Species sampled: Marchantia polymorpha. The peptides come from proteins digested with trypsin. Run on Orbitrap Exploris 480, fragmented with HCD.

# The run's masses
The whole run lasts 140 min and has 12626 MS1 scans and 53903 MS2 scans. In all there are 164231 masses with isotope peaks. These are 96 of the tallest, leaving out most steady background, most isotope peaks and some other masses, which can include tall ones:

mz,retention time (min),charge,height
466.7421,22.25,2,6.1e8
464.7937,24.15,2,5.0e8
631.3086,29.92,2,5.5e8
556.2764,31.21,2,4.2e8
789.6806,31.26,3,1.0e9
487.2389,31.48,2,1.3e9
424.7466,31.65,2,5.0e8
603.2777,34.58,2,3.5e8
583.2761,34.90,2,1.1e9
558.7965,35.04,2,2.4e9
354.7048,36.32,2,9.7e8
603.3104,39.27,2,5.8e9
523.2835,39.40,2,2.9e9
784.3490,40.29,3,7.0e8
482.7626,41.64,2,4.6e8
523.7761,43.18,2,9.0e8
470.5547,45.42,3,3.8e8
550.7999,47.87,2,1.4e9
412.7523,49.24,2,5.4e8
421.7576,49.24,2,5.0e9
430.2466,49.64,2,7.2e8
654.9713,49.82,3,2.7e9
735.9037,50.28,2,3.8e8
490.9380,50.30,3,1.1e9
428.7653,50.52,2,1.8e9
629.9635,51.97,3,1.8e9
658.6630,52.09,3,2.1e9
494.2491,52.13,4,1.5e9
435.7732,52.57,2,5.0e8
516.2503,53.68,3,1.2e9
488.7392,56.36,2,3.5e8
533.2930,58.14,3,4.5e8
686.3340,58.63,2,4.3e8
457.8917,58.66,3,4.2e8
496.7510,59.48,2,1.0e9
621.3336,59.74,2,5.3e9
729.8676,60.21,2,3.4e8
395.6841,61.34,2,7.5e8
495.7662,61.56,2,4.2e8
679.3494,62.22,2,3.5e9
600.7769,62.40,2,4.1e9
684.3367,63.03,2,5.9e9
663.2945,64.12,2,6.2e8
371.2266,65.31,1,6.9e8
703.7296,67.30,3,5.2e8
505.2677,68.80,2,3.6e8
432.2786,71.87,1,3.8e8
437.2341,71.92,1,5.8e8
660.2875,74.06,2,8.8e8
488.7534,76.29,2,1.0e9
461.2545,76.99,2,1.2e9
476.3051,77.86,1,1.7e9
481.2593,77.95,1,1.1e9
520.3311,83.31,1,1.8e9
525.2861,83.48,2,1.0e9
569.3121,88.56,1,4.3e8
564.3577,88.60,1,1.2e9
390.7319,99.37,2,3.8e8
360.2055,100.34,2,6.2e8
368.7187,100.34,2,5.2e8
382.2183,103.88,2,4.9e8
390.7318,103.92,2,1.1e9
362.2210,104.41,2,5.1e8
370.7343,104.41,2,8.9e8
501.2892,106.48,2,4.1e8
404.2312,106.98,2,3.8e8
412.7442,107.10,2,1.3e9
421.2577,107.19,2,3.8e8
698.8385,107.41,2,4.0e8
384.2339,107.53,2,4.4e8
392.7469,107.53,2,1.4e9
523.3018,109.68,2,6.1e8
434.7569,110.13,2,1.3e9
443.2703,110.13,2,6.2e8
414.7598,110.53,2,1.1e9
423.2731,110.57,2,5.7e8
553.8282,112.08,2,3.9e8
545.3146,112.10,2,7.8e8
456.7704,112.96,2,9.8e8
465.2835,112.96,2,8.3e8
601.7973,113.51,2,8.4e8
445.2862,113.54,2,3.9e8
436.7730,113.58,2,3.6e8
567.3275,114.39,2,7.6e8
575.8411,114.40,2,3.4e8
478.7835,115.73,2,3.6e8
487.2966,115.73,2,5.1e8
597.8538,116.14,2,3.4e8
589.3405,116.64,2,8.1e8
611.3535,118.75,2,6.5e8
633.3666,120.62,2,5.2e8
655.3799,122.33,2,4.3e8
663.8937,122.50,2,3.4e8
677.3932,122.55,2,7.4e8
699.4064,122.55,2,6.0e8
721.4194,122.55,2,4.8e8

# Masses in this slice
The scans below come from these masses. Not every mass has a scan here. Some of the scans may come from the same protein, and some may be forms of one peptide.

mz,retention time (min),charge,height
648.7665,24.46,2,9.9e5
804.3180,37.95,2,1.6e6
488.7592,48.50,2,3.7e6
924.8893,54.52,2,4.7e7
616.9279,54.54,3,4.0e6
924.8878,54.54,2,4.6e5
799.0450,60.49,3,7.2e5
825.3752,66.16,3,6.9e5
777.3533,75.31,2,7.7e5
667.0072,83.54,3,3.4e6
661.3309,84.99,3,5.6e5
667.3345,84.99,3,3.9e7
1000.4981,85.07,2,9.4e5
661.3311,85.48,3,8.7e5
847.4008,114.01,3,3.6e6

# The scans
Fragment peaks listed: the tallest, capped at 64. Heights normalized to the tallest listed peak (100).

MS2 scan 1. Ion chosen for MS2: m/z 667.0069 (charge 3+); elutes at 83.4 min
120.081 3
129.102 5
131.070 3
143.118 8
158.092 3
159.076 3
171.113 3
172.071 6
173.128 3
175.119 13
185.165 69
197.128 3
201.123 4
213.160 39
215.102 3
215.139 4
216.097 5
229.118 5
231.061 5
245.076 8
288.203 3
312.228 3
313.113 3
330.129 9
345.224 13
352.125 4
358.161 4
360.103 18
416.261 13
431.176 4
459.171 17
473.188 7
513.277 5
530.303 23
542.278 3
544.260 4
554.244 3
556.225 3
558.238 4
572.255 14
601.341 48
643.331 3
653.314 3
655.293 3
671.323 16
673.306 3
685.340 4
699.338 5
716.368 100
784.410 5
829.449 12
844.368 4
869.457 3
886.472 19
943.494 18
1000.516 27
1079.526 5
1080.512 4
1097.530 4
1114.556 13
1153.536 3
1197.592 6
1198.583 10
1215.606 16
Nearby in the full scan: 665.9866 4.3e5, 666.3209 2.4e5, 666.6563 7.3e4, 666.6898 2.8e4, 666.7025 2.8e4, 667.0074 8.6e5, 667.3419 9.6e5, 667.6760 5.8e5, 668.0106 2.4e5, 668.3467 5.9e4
Potential peptides:
#1 VIVDDEITNGGGLDANAGLR - 0.99
Marked peaks:
mz,ion
143.118,int GL-28
158.092,y1-17
171.113,int GL
172.071,int NG
175.119,y1
185.165,a2
197.128,int IT-18
201.123,int LD-28
213.160,b2
215.102,int VD
215.139,int IT
216.097,int TN
229.118,int LD
231.061,int DD
245.076,int DE
288.203,y2
312.228,b3
330.129,int VDD
345.224,y3
358.161,int DEI
360.103,int DDE
416.261,y4
459.171,int VDDE
473.188,int DDEI
513.277,y5-17
530.303,y5
542.278,b5
601.341,y6
643.331,a6
653.314,b6-18
671.323,b6
699.338,y7-17
716.368,y7
784.410,b7
829.449,y8
886.472,y9
943.494,y10
1000.516,y11
1097.530,y12-17
1114.556,y12
1153.536,b12-17
1197.592,y13-18
1198.583,y13-17
1215.606,y13

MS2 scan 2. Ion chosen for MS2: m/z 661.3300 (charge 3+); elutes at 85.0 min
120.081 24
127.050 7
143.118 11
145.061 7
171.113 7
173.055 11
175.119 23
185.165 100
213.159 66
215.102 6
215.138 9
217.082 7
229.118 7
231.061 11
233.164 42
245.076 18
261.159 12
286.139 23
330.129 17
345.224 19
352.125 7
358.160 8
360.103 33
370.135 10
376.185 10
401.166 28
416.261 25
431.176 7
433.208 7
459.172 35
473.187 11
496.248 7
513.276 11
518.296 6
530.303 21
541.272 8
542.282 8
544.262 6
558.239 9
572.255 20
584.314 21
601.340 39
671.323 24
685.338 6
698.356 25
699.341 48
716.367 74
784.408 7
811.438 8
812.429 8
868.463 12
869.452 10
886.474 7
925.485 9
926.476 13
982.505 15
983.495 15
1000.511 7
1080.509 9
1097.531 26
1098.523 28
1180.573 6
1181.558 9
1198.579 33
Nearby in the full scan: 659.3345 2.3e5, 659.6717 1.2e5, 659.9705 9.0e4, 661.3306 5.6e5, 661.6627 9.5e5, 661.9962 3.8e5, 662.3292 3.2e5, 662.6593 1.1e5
Against scan 1, the neutral mass is about 17.03 Da lighter. Recurring here: scan 1's y1, y3, y4, y5, y6, y7, y9 and y11. Moved by the same mass: that scan's y12 to 1097.531, y13 to 1198.579.
Potential peptides:
#1 VIVDDEITN[-17.0265]GGGLDANAGLR - 0.65
Marked peaks:
mz,ion
143.118,int GL-28
171.113,int GL
175.119,y1
185.165,a2
213.159,b2
215.102,int VD
215.138,int IT
217.082,int DE-28
229.118,int LD
231.061,int DD
245.076,int DE
286.139,int GLD
330.129,int VDD
345.224,y3
358.160,int DEI
360.103,int DDE
416.261,y4
459.172,int VDDE
473.187,int DDEI
513.276,y5-17
530.303,y5
542.282,b5
584.314,y6-17
601.340,y6
671.323,b6
698.356,y7-18
699.341,y7-17
716.367,y7
784.408,b7
811.438,y8-18
812.429,y8-17
868.463,y9-18
869.452,y9-17
886.474,y9
925.485,y10-18
926.476,y10-17
982.505,y11-18
983.495,y11-17
1000.511,y11
1080.509,y12-17
1097.531,y12
1180.573,y13-18
1181.558,y13-17
1198.579,y13

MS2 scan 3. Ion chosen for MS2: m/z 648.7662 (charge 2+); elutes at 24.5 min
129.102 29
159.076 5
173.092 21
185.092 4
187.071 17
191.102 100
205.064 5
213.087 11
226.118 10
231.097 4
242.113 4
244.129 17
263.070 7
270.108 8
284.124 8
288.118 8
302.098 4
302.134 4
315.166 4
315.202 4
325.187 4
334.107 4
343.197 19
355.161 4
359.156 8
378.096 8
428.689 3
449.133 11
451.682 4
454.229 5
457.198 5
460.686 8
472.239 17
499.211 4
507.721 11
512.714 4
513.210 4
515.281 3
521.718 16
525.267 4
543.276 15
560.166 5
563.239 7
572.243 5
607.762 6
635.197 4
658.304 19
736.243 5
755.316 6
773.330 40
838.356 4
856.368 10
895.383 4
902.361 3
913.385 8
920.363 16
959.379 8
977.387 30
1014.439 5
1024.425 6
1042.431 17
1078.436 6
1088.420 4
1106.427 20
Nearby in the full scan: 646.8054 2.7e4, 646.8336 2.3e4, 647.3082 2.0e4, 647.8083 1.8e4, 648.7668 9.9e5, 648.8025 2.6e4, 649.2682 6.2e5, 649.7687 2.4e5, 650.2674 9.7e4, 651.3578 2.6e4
Potential peptides:
#1 KDVEADDM[+15.9949]GETA - 0.99
Marked peaks:
mz,ion
159.076,int AD-28
173.092,y2-18
187.071,int AD
191.102,y2
205.064,int M[+15.9949]G
213.087,int ET-18
226.118,b2-18
231.097,int ET
244.129,b2
263.070,int DM[+15.9949]
270.108,int GET-18
288.118,int GET
302.098,int ADD
302.134,y3-18
315.202,a3
325.187,b3-18
334.107,int M[+15.9949]GE
343.197,b3
359.156,y4-18
378.096,int DDM[+15.9949]
449.133,int ADDM[+15.9949]
451.682,b8-18(2+)
454.229,b4-18
460.686,b8(2+)
472.239,b4
515.281,a5
525.267,b5-18
543.276,b5
658.304,b6
736.243,y7-18
755.316,b7-18
773.330,b7
856.368,b8-64
902.361,b8-18
913.385,b9-64
920.363,b8
959.379,b9-18
977.387,b9
1042.431,b10-64
1078.436,a10
1088.420,b10-18
1106.427,b10

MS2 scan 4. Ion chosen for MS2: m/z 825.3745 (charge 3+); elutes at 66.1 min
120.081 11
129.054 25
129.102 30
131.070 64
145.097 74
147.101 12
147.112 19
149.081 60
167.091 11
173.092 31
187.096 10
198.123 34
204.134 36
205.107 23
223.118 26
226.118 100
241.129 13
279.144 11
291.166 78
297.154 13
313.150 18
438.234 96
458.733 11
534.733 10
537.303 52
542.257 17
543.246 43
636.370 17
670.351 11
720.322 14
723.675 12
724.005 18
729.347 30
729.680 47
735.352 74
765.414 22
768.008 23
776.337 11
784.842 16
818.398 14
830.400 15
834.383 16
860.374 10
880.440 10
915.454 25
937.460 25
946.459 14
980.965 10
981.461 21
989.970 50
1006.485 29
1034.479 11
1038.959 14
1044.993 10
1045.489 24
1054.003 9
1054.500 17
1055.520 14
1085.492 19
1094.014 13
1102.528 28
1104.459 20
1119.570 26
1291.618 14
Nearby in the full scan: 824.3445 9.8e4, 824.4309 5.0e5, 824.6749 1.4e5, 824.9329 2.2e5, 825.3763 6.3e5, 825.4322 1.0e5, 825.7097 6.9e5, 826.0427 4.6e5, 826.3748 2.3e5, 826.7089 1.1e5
Potential peptides:
#1 TAPQSTQKENGDLS[+79.9663]GDEVVFSGK - 0.98
Marked peaks:
mz,ion
120.081,imm F
129.102,y1-18
145.097,a2
147.112,y1
173.092,b2
198.123,int PQ-28
204.134,y2
226.118,int PQ
291.166,y3
297.154,int APQ
313.150,int PQS
438.234,y4
537.303,y5
542.257,int PQSTQ
636.370,y6
670.351,int PQSTQK
765.414,y7
768.008,y21(3+)
880.440,y8
937.460,y9
946.459,y18-98(2+)
989.970,y19-98(2+)
1006.485,y10-98
1038.959,y19(2+)
1054.003,y20-98(2+)
1054.500,y20-98(2+)+i
1102.528,y21-98(2+)
1104.459,y10
1119.570,y11-98
1291.618,y13-98

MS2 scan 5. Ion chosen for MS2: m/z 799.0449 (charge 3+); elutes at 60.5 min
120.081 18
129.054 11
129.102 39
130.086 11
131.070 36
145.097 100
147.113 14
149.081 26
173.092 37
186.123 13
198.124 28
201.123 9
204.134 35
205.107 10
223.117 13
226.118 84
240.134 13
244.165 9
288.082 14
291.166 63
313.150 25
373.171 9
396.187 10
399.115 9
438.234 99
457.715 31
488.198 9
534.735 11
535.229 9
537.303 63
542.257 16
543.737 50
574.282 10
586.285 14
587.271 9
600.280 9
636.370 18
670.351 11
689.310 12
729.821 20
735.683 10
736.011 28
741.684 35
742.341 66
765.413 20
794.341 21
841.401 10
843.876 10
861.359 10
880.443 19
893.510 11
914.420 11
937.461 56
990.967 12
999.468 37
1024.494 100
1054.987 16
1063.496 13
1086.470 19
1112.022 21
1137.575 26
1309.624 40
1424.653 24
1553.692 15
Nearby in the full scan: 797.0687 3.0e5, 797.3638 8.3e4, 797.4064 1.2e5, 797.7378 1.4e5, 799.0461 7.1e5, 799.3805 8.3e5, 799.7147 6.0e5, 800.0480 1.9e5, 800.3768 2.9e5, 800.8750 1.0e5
Compared with scan 4, the neutral mass is about 78.99 Da lighter. Recurring here: that scan's y2, y3, y4, y5, y6, y7, y8 and y9. Shifted by that mass, divided by the ion's charge: that scan's y19(2+) to 999.468, y21(3+) to 741.684.
Potential peptides:
#1 TAPQSTQKEN[+0.9840]GDLSGDEVVFSGK - 0.98
Marked peaks:
mz,ion
120.081,imm F
129.102,y1-18
130.086,y1-17
145.097,a2
147.113,y1
173.092,b2
186.123,y2-18
198.124,int PQ-28
201.123,int LS
204.134,y2
226.118,int PQ
288.082,int N[+0.9840]GD
291.166,y3
313.150,int PQS
373.171,int KEN[+0.9840]
438.234,y4
537.303,y5
542.257,int PQSTQ
586.285,b6
636.370,y6
670.351,int PQSTQK
741.684,y21(3+)
765.413,y7
841.401,y16(2+)
880.443,y8
937.461,y9
999.468,y19(2+)
1024.494,y10
1054.987,y20-17(2+)
1063.496,y20(2+)
1112.022,y21(2+)
1137.575,y11
1309.624,y13
1424.653,y14
1553.692,y15

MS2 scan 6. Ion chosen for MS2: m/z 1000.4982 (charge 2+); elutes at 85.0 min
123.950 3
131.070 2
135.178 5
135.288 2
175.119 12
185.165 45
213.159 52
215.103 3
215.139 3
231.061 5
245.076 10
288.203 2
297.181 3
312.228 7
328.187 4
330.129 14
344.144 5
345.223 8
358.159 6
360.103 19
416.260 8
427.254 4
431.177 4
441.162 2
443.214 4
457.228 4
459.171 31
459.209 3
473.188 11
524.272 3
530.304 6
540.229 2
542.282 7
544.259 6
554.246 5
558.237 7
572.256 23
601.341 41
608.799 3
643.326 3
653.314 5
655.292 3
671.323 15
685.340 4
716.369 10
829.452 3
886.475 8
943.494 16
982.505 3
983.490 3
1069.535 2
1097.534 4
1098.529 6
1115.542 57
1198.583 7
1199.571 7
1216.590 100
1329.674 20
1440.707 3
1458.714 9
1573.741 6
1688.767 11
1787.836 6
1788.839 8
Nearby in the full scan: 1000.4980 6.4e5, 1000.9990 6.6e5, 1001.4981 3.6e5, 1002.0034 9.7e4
Against scan 1, this peptide measures about 0.98 Da heavier. Recurring here: scan 1's y3, y4, y5, y6, y7, y8, y9 and y10. Moved by the same mass: scan 1's y12 to 1115.542, y13 to 1216.590.
Potential peptides:
#1 VIVDDEITN[+0.9840]GGGLDANAGLR - 0.98
Marked peaks:
mz,ion
175.119,y1
185.165,a2
213.159,b2
215.103,int VD
215.139,int IT
231.061,int DD
245.076,int DE
288.203,y2
312.228,b3
328.187,int IVD
330.129,int VDD
345.223,y3
358.159,int DEI
360.103,int DDE
416.260,y4
427.254,b4
443.214,int IVDD
459.171,int VDDE
459.209,int DEIT
473.188,int DDEI
524.272,b5-18
530.304,y5
542.282,b5
601.341,y6
608.799,y13(2+)
643.326,a6
653.314,b6-18
671.323,b6
716.369,y7
829.452,y8
886.475,y9
943.494,y10
982.505,y11-18
983.490,y11-17
1097.534,y12-18
1098.529,y12-18+i
1115.542,y12
1198.583,y13-18
1199.571,y13-17
1216.590,y13
1329.674,y14
1440.707,y15-18
1458.714,y15
1573.741,y16
1688.767,y17
1787.836,y18
1788.839,y18+i

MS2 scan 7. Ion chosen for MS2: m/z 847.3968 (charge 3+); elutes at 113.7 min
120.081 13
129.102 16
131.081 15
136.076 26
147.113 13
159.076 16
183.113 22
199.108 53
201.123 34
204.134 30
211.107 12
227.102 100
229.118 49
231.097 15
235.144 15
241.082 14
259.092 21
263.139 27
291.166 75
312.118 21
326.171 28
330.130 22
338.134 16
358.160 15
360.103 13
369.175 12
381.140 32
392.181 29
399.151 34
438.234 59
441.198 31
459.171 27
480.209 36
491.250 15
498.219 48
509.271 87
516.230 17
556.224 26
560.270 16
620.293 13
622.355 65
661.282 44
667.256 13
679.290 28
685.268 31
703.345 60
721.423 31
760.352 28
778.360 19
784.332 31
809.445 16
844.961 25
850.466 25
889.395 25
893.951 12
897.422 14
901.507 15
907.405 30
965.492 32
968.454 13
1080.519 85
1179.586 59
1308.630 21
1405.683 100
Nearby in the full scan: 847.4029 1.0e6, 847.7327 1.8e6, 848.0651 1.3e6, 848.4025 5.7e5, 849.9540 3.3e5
Potential peptides:
#1 EEASVYVEVEPEVDDEVIAFSGK - 0.99
Marked peaks:
mz,ion
120.081,imm F
129.102,y1-18
131.081,int AS-28
136.076,imm Y
147.113,y1
159.076,int AS
199.108,int EP-28
201.123,int VE-28
204.134,y2
211.107,y4-17(2+)
227.102,int EP
229.118,int VE
231.097,a2
235.144,int VY-28
241.082,b2-18
259.092,b2
263.139,int VY
291.166,y3
312.118,b3-18
326.171,int VEP
330.130,b3
358.160,int EVE
360.103,int DDE
392.181,int YVE
399.151,b4-18
438.234,y4
441.198,int PEVD
459.171,int EVDD
491.250,int VYVE
498.219,b5-18
509.271,y5
516.230,b5
556.224,int PEVDD
622.355,y6
661.282,b6-18
679.290,b6
685.268,int PEVDDE
703.345,y13(2+)
721.423,y7
760.352,b7-18
778.360,b7
850.466,y8
889.395,b8-18
907.405,b8
965.492,y9
1080.519,y10
1179.586,y11
1308.630,y12
1405.683,y13

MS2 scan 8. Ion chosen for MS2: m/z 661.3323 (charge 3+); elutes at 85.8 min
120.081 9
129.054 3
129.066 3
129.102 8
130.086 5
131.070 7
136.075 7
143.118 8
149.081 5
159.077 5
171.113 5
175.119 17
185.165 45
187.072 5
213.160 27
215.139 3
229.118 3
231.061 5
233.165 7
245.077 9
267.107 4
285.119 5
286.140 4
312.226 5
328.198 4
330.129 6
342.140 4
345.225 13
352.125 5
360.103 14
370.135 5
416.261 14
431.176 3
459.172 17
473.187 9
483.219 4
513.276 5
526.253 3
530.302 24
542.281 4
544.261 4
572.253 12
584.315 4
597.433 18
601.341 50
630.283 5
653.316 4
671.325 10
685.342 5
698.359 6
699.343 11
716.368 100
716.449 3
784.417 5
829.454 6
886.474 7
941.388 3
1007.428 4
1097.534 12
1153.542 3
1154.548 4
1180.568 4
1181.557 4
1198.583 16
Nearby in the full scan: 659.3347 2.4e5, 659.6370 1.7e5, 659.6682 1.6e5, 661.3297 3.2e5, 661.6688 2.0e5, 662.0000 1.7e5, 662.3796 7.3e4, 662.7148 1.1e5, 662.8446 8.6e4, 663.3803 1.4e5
Against scan 1, the neutral mass is about 17.02 Da lighter. The peaks in common include that scan's y1, y3, y4, y5, y6, y7, y8 and y9. Shifted by that mass: that scan's y12 to 1097.534, y13 to 1198.583.
Potential peptides:
#1 VIVDDEITN[-17.0265]GGGLDANAGLR - 0.70
Marked peaks:
mz,ion
129.066,int AG
143.118,int GL-28
159.077,int DA-28
171.113,int GL
175.119,y1
185.165,a2
187.072,int DA
213.160,b2
215.139,int IT
229.118,int LD
231.061,int DD
245.077,int DE
286.140,int GLD
312.226,b3
328.198,y3-17
330.129,int VDD
345.225,y3
360.103,int DDE
416.261,y4
459.172,int VDDE
473.187,int DDEI
513.276,y5-17
530.302,y5
542.281,b5
584.315,y6-17
601.341,y6
653.316,b6-18
671.325,b6
698.359,y7-18
699.343,y7-17
716.368,y7
829.454,y8
886.474,y9
1097.534,y12
1153.542,b12
1154.548,b12+i
1180.568,y13-18
1181.557,y13-17
1198.583,y13

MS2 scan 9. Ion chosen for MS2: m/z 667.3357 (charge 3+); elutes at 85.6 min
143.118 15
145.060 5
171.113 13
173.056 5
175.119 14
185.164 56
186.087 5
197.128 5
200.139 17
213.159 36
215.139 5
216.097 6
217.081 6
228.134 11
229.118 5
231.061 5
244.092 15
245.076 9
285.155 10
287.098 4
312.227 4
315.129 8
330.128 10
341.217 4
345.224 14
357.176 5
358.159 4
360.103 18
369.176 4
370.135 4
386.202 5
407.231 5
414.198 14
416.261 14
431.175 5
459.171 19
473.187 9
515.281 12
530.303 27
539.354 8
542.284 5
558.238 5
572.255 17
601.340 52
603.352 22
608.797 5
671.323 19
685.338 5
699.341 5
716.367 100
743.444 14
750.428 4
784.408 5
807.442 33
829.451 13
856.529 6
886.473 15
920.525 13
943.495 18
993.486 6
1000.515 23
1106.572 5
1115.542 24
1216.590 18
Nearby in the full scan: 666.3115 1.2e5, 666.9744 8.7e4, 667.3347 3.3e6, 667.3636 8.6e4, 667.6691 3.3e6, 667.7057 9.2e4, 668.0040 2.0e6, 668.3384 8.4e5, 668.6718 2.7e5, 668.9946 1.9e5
Same neutral mass as scan 6, at another charge. Recurring here: that scan's y6, y7, y8, y9, y10, y12, y13 and y13(2+).
Potential peptides:
#1 VIVDDEITN[+0.9840]GGGLDANAGLR - 0.99
Marked peaks:
mz,ion
143.118,int GL-28
145.060,int N[+0.9840]G-28
171.113,int GL
173.056,int N[+0.9840]G
175.119,y1
185.164,a2
186.087,int AN
197.128,int IT-18
213.159,b2
215.139,int IT
217.081,int TN[+0.9840]
228.134,int GGL
229.118,int LD
231.061,int DD
245.076,int DE
285.155,int GGGL
287.098,int N[+0.9840]GGG
312.227,b3
330.128,int VDD
345.224,y3
357.176,int GLDA
358.159,int DEI
360.103,int DDE
414.198,int LDAN
416.261,y4
459.171,int VDDE
473.187,int DDEI
530.303,y5
542.284,b5
601.340,y6
608.797,y13(2+)
671.323,b6
699.341,y7-17
716.367,y7
784.408,b7
829.451,y8
886.473,y9
943.495,y10
1000.515,y11
1115.542,y12
1216.590,y13

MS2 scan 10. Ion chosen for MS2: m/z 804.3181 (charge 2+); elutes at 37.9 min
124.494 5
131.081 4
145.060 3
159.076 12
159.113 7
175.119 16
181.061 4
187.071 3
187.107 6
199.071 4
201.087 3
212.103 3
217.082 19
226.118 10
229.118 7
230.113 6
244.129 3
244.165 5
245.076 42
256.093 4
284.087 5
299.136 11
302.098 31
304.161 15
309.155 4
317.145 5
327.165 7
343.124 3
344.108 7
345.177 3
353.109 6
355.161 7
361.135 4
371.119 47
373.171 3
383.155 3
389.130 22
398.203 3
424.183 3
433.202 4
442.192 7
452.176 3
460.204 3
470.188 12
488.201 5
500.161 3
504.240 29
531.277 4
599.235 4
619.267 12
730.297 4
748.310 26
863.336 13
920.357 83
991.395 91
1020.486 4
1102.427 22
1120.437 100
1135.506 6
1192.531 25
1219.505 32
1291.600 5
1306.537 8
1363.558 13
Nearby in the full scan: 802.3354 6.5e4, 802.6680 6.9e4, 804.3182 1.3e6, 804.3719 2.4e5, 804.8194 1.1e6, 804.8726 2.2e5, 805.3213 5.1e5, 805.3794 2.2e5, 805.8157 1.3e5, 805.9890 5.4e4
Potential peptides:
#1 DEGSVEAGDEDAEER - 0.99
Marked peaks:
mz,ion
145.060,int GS
159.076,int EG-28
159.113,int SV-28
175.119,y1
187.071,int EG
187.107,int SV
201.087,int EA
217.082,a2
226.118,int GSV-18
229.118,int VE
244.129,int GSV
245.076,b2
284.087,b3-18
302.098,b3
304.161,y2
361.135,a4
371.119,b4-18
373.171,int EGSV
389.130,b4
433.202,y3
460.204,a5
470.188,b5-18
488.201,b5
504.240,y4
599.235,b6-18
619.267,y5
730.297,y6-18
748.310,y6
863.336,y7
920.357,y8
991.395,y9
1102.427,y10-18
1120.437,y10
1219.505,y11
1306.537,y12
1363.558,y13

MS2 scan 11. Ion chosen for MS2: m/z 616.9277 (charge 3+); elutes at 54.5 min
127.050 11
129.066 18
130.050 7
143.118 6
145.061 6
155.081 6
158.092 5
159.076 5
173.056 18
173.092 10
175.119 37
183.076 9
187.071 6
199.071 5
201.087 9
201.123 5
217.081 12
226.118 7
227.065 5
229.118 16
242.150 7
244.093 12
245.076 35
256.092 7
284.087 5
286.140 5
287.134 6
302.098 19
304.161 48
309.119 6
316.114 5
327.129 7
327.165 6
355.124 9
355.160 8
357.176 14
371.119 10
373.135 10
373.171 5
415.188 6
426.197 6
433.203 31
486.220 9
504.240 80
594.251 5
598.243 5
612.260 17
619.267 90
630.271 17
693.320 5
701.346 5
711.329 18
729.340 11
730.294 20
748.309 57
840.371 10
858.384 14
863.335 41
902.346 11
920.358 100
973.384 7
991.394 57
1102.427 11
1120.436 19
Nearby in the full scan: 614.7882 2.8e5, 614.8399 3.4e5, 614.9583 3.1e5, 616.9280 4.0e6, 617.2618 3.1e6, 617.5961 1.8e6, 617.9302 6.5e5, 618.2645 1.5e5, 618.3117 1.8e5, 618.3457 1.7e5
Relative to scan 10, the neutral mass is about 241.14 Da heavier. Shared peaks include scan 10's y3, y4, y5, y6, y7, y8, y9 and y10. Moved by the same mass: that scan's b2 to 486.220 (b5 here), b4 to 630.271 (b7 here), b5 to 729.340 (b8 here).
Potential peptides:
#1 AGLDEGSVEAGDEDAEER - 0.99
Marked peaks:
mz,ion
127.050,int GS-18
129.066,b2
145.061,int GS
158.092,y1-17
159.076,int EG-28
173.056,int GD
173.092,int EA-28
175.119,y1
183.076,int EA-18
187.071,int EG
201.087,int EA
201.123,int LD-28
217.081,int DE-28
227.065,int DE-18
229.118,int LD
242.150,b3
244.093,int AGD
245.076,int DE
284.087,int DEG-18
286.140,int GLD
287.134,y2-17
302.098,int DEG
304.161,y2
316.114,int EDA
357.176,b4
373.135,int EAGD
373.171,int EGSV
415.188,y3-18
433.203,y3
486.220,b5
504.240,y4
612.260,b7-18
619.267,y5
630.271,b7
701.346,a8
711.329,b8-18
729.340,b8
730.294,y6-18
748.309,y6
840.371,b9-18
858.384,b9
863.335,y7
902.346,y8-18
920.358,y8
973.384,y9-18
991.394,y9
1102.427,y10-18
1120.436,y10

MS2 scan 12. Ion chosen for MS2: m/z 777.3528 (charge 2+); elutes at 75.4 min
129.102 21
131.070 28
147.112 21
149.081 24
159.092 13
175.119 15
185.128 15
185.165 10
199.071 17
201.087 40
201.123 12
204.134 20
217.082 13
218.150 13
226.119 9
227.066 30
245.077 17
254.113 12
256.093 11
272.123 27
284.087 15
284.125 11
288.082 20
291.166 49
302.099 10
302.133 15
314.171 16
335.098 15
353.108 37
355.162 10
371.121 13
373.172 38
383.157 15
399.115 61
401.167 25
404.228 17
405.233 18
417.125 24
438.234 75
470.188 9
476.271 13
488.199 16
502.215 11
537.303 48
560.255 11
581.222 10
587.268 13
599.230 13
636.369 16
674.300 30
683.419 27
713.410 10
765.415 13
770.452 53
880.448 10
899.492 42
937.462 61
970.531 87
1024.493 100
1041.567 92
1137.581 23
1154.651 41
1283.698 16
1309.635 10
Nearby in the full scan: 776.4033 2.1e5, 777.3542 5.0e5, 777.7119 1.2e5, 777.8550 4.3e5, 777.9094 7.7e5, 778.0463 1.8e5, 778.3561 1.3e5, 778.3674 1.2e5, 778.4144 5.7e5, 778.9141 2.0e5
Relative to scan 5, this peptide measures about 841.42 Da lighter. Recurring here: that scan's y5, y6, y7, y8, y9, y10, y11 and y13.
Potential peptides:
#1 EN[+0.9840]GDLSGDEVVFSGK - 0.95
Marked peaks:
mz,ion
129.102,y1-18
147.112,y1
204.134,y2
217.082,a2
227.066,b2-18
245.077,b2
284.087,b3-18
288.082,int N[+0.9840]GD
291.166,y3
302.099,b3
373.172,int GDLS
399.115,b4-18
401.167,int N[+0.9840]GDL
417.125,b4
438.234,y4
537.303,y5
599.230,b6-18
636.369,y6
765.415,y7
880.448,y8
937.462,y9
1024.493,y10
1137.581,y11
1309.635,y13

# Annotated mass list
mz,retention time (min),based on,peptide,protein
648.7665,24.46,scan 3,KDVEADDM[+15.9949]GETA,Eukaryotic translation initiation factor 5B (A0A176VVP8)
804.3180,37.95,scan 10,DEGSVEAGDEDAEER,Eukaryotic translation initiation factor 5B (A0A176VVP8)
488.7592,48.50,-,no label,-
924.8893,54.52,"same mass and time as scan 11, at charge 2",AGLDEGSVEAGDEDAEER,Eukaryotic translation initiation factor 5B (A0A176VVP8)
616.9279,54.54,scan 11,AGLDEGSVEAGDEDAEER,Eukaryotic translation initiation factor 5B (A0A176VVP8)
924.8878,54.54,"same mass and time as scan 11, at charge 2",AGLDEGSVEAGDEDAEER,Eukaryotic translation initiation factor 5B (A0A176VVP8)
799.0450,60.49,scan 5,TAPQSTQKEN[+0.9840]GDLSGDEVVFSGK,Eukaryotic translation initiation factor 5B (A0A176VVP8)
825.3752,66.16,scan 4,TAPQSTQKENGDLS[+79.9663]GDEVVFSGK,Eukaryotic translation initiation factor 5B (A0A176VVP8)
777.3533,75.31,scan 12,EN[+0.9840]GDLSGDEVVFSGK,Eukaryotic translation initiation factor 5B (A0A176VVP8)
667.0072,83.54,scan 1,VIVDDEITNGGGLDANAGLR,Eukaryotic translation initiation factor 5B (A0A176VVP8)
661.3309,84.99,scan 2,VIVDDEITN[-17.0265]GGGLDANAGLR (uncertain),"Eukaryotic translation initiation factor 5B (A0A176VVP8), if the peptide is right"
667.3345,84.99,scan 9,VIVDDEITN[+0.9840]GGGLDANAGLR,Eukaryotic translation initiation factor 5B (A0A176VVP8)
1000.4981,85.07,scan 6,VIVDDEITN[+0.9840]GGGLDANAGLR,Eukaryotic translation initiation factor 5B (A0A176VVP8)
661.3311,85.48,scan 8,VIVDDEITN[-17.0265]GGGLDANAGLR (uncertain),"Eukaryotic translation initiation factor 5B (A0A176VVP8), if the peptide is right"
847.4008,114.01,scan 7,EEASVYVEVEPEVDDEVIAFSGK,Eukaryotic translation initiation factor 5B (A0A176VVP8)

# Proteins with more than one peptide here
- Scans 1, 3, 4, 5, 6, 7, 9, 10, 11 and 12: 7 peptides of Eukaryotic translation initiation factor 5B (AXG93_4242s1090, A0A176VVP8). These scans cover residues 349-389, 400-442 and 454-465 of its 1601 residues. Scans 2 and 8 may belong here too.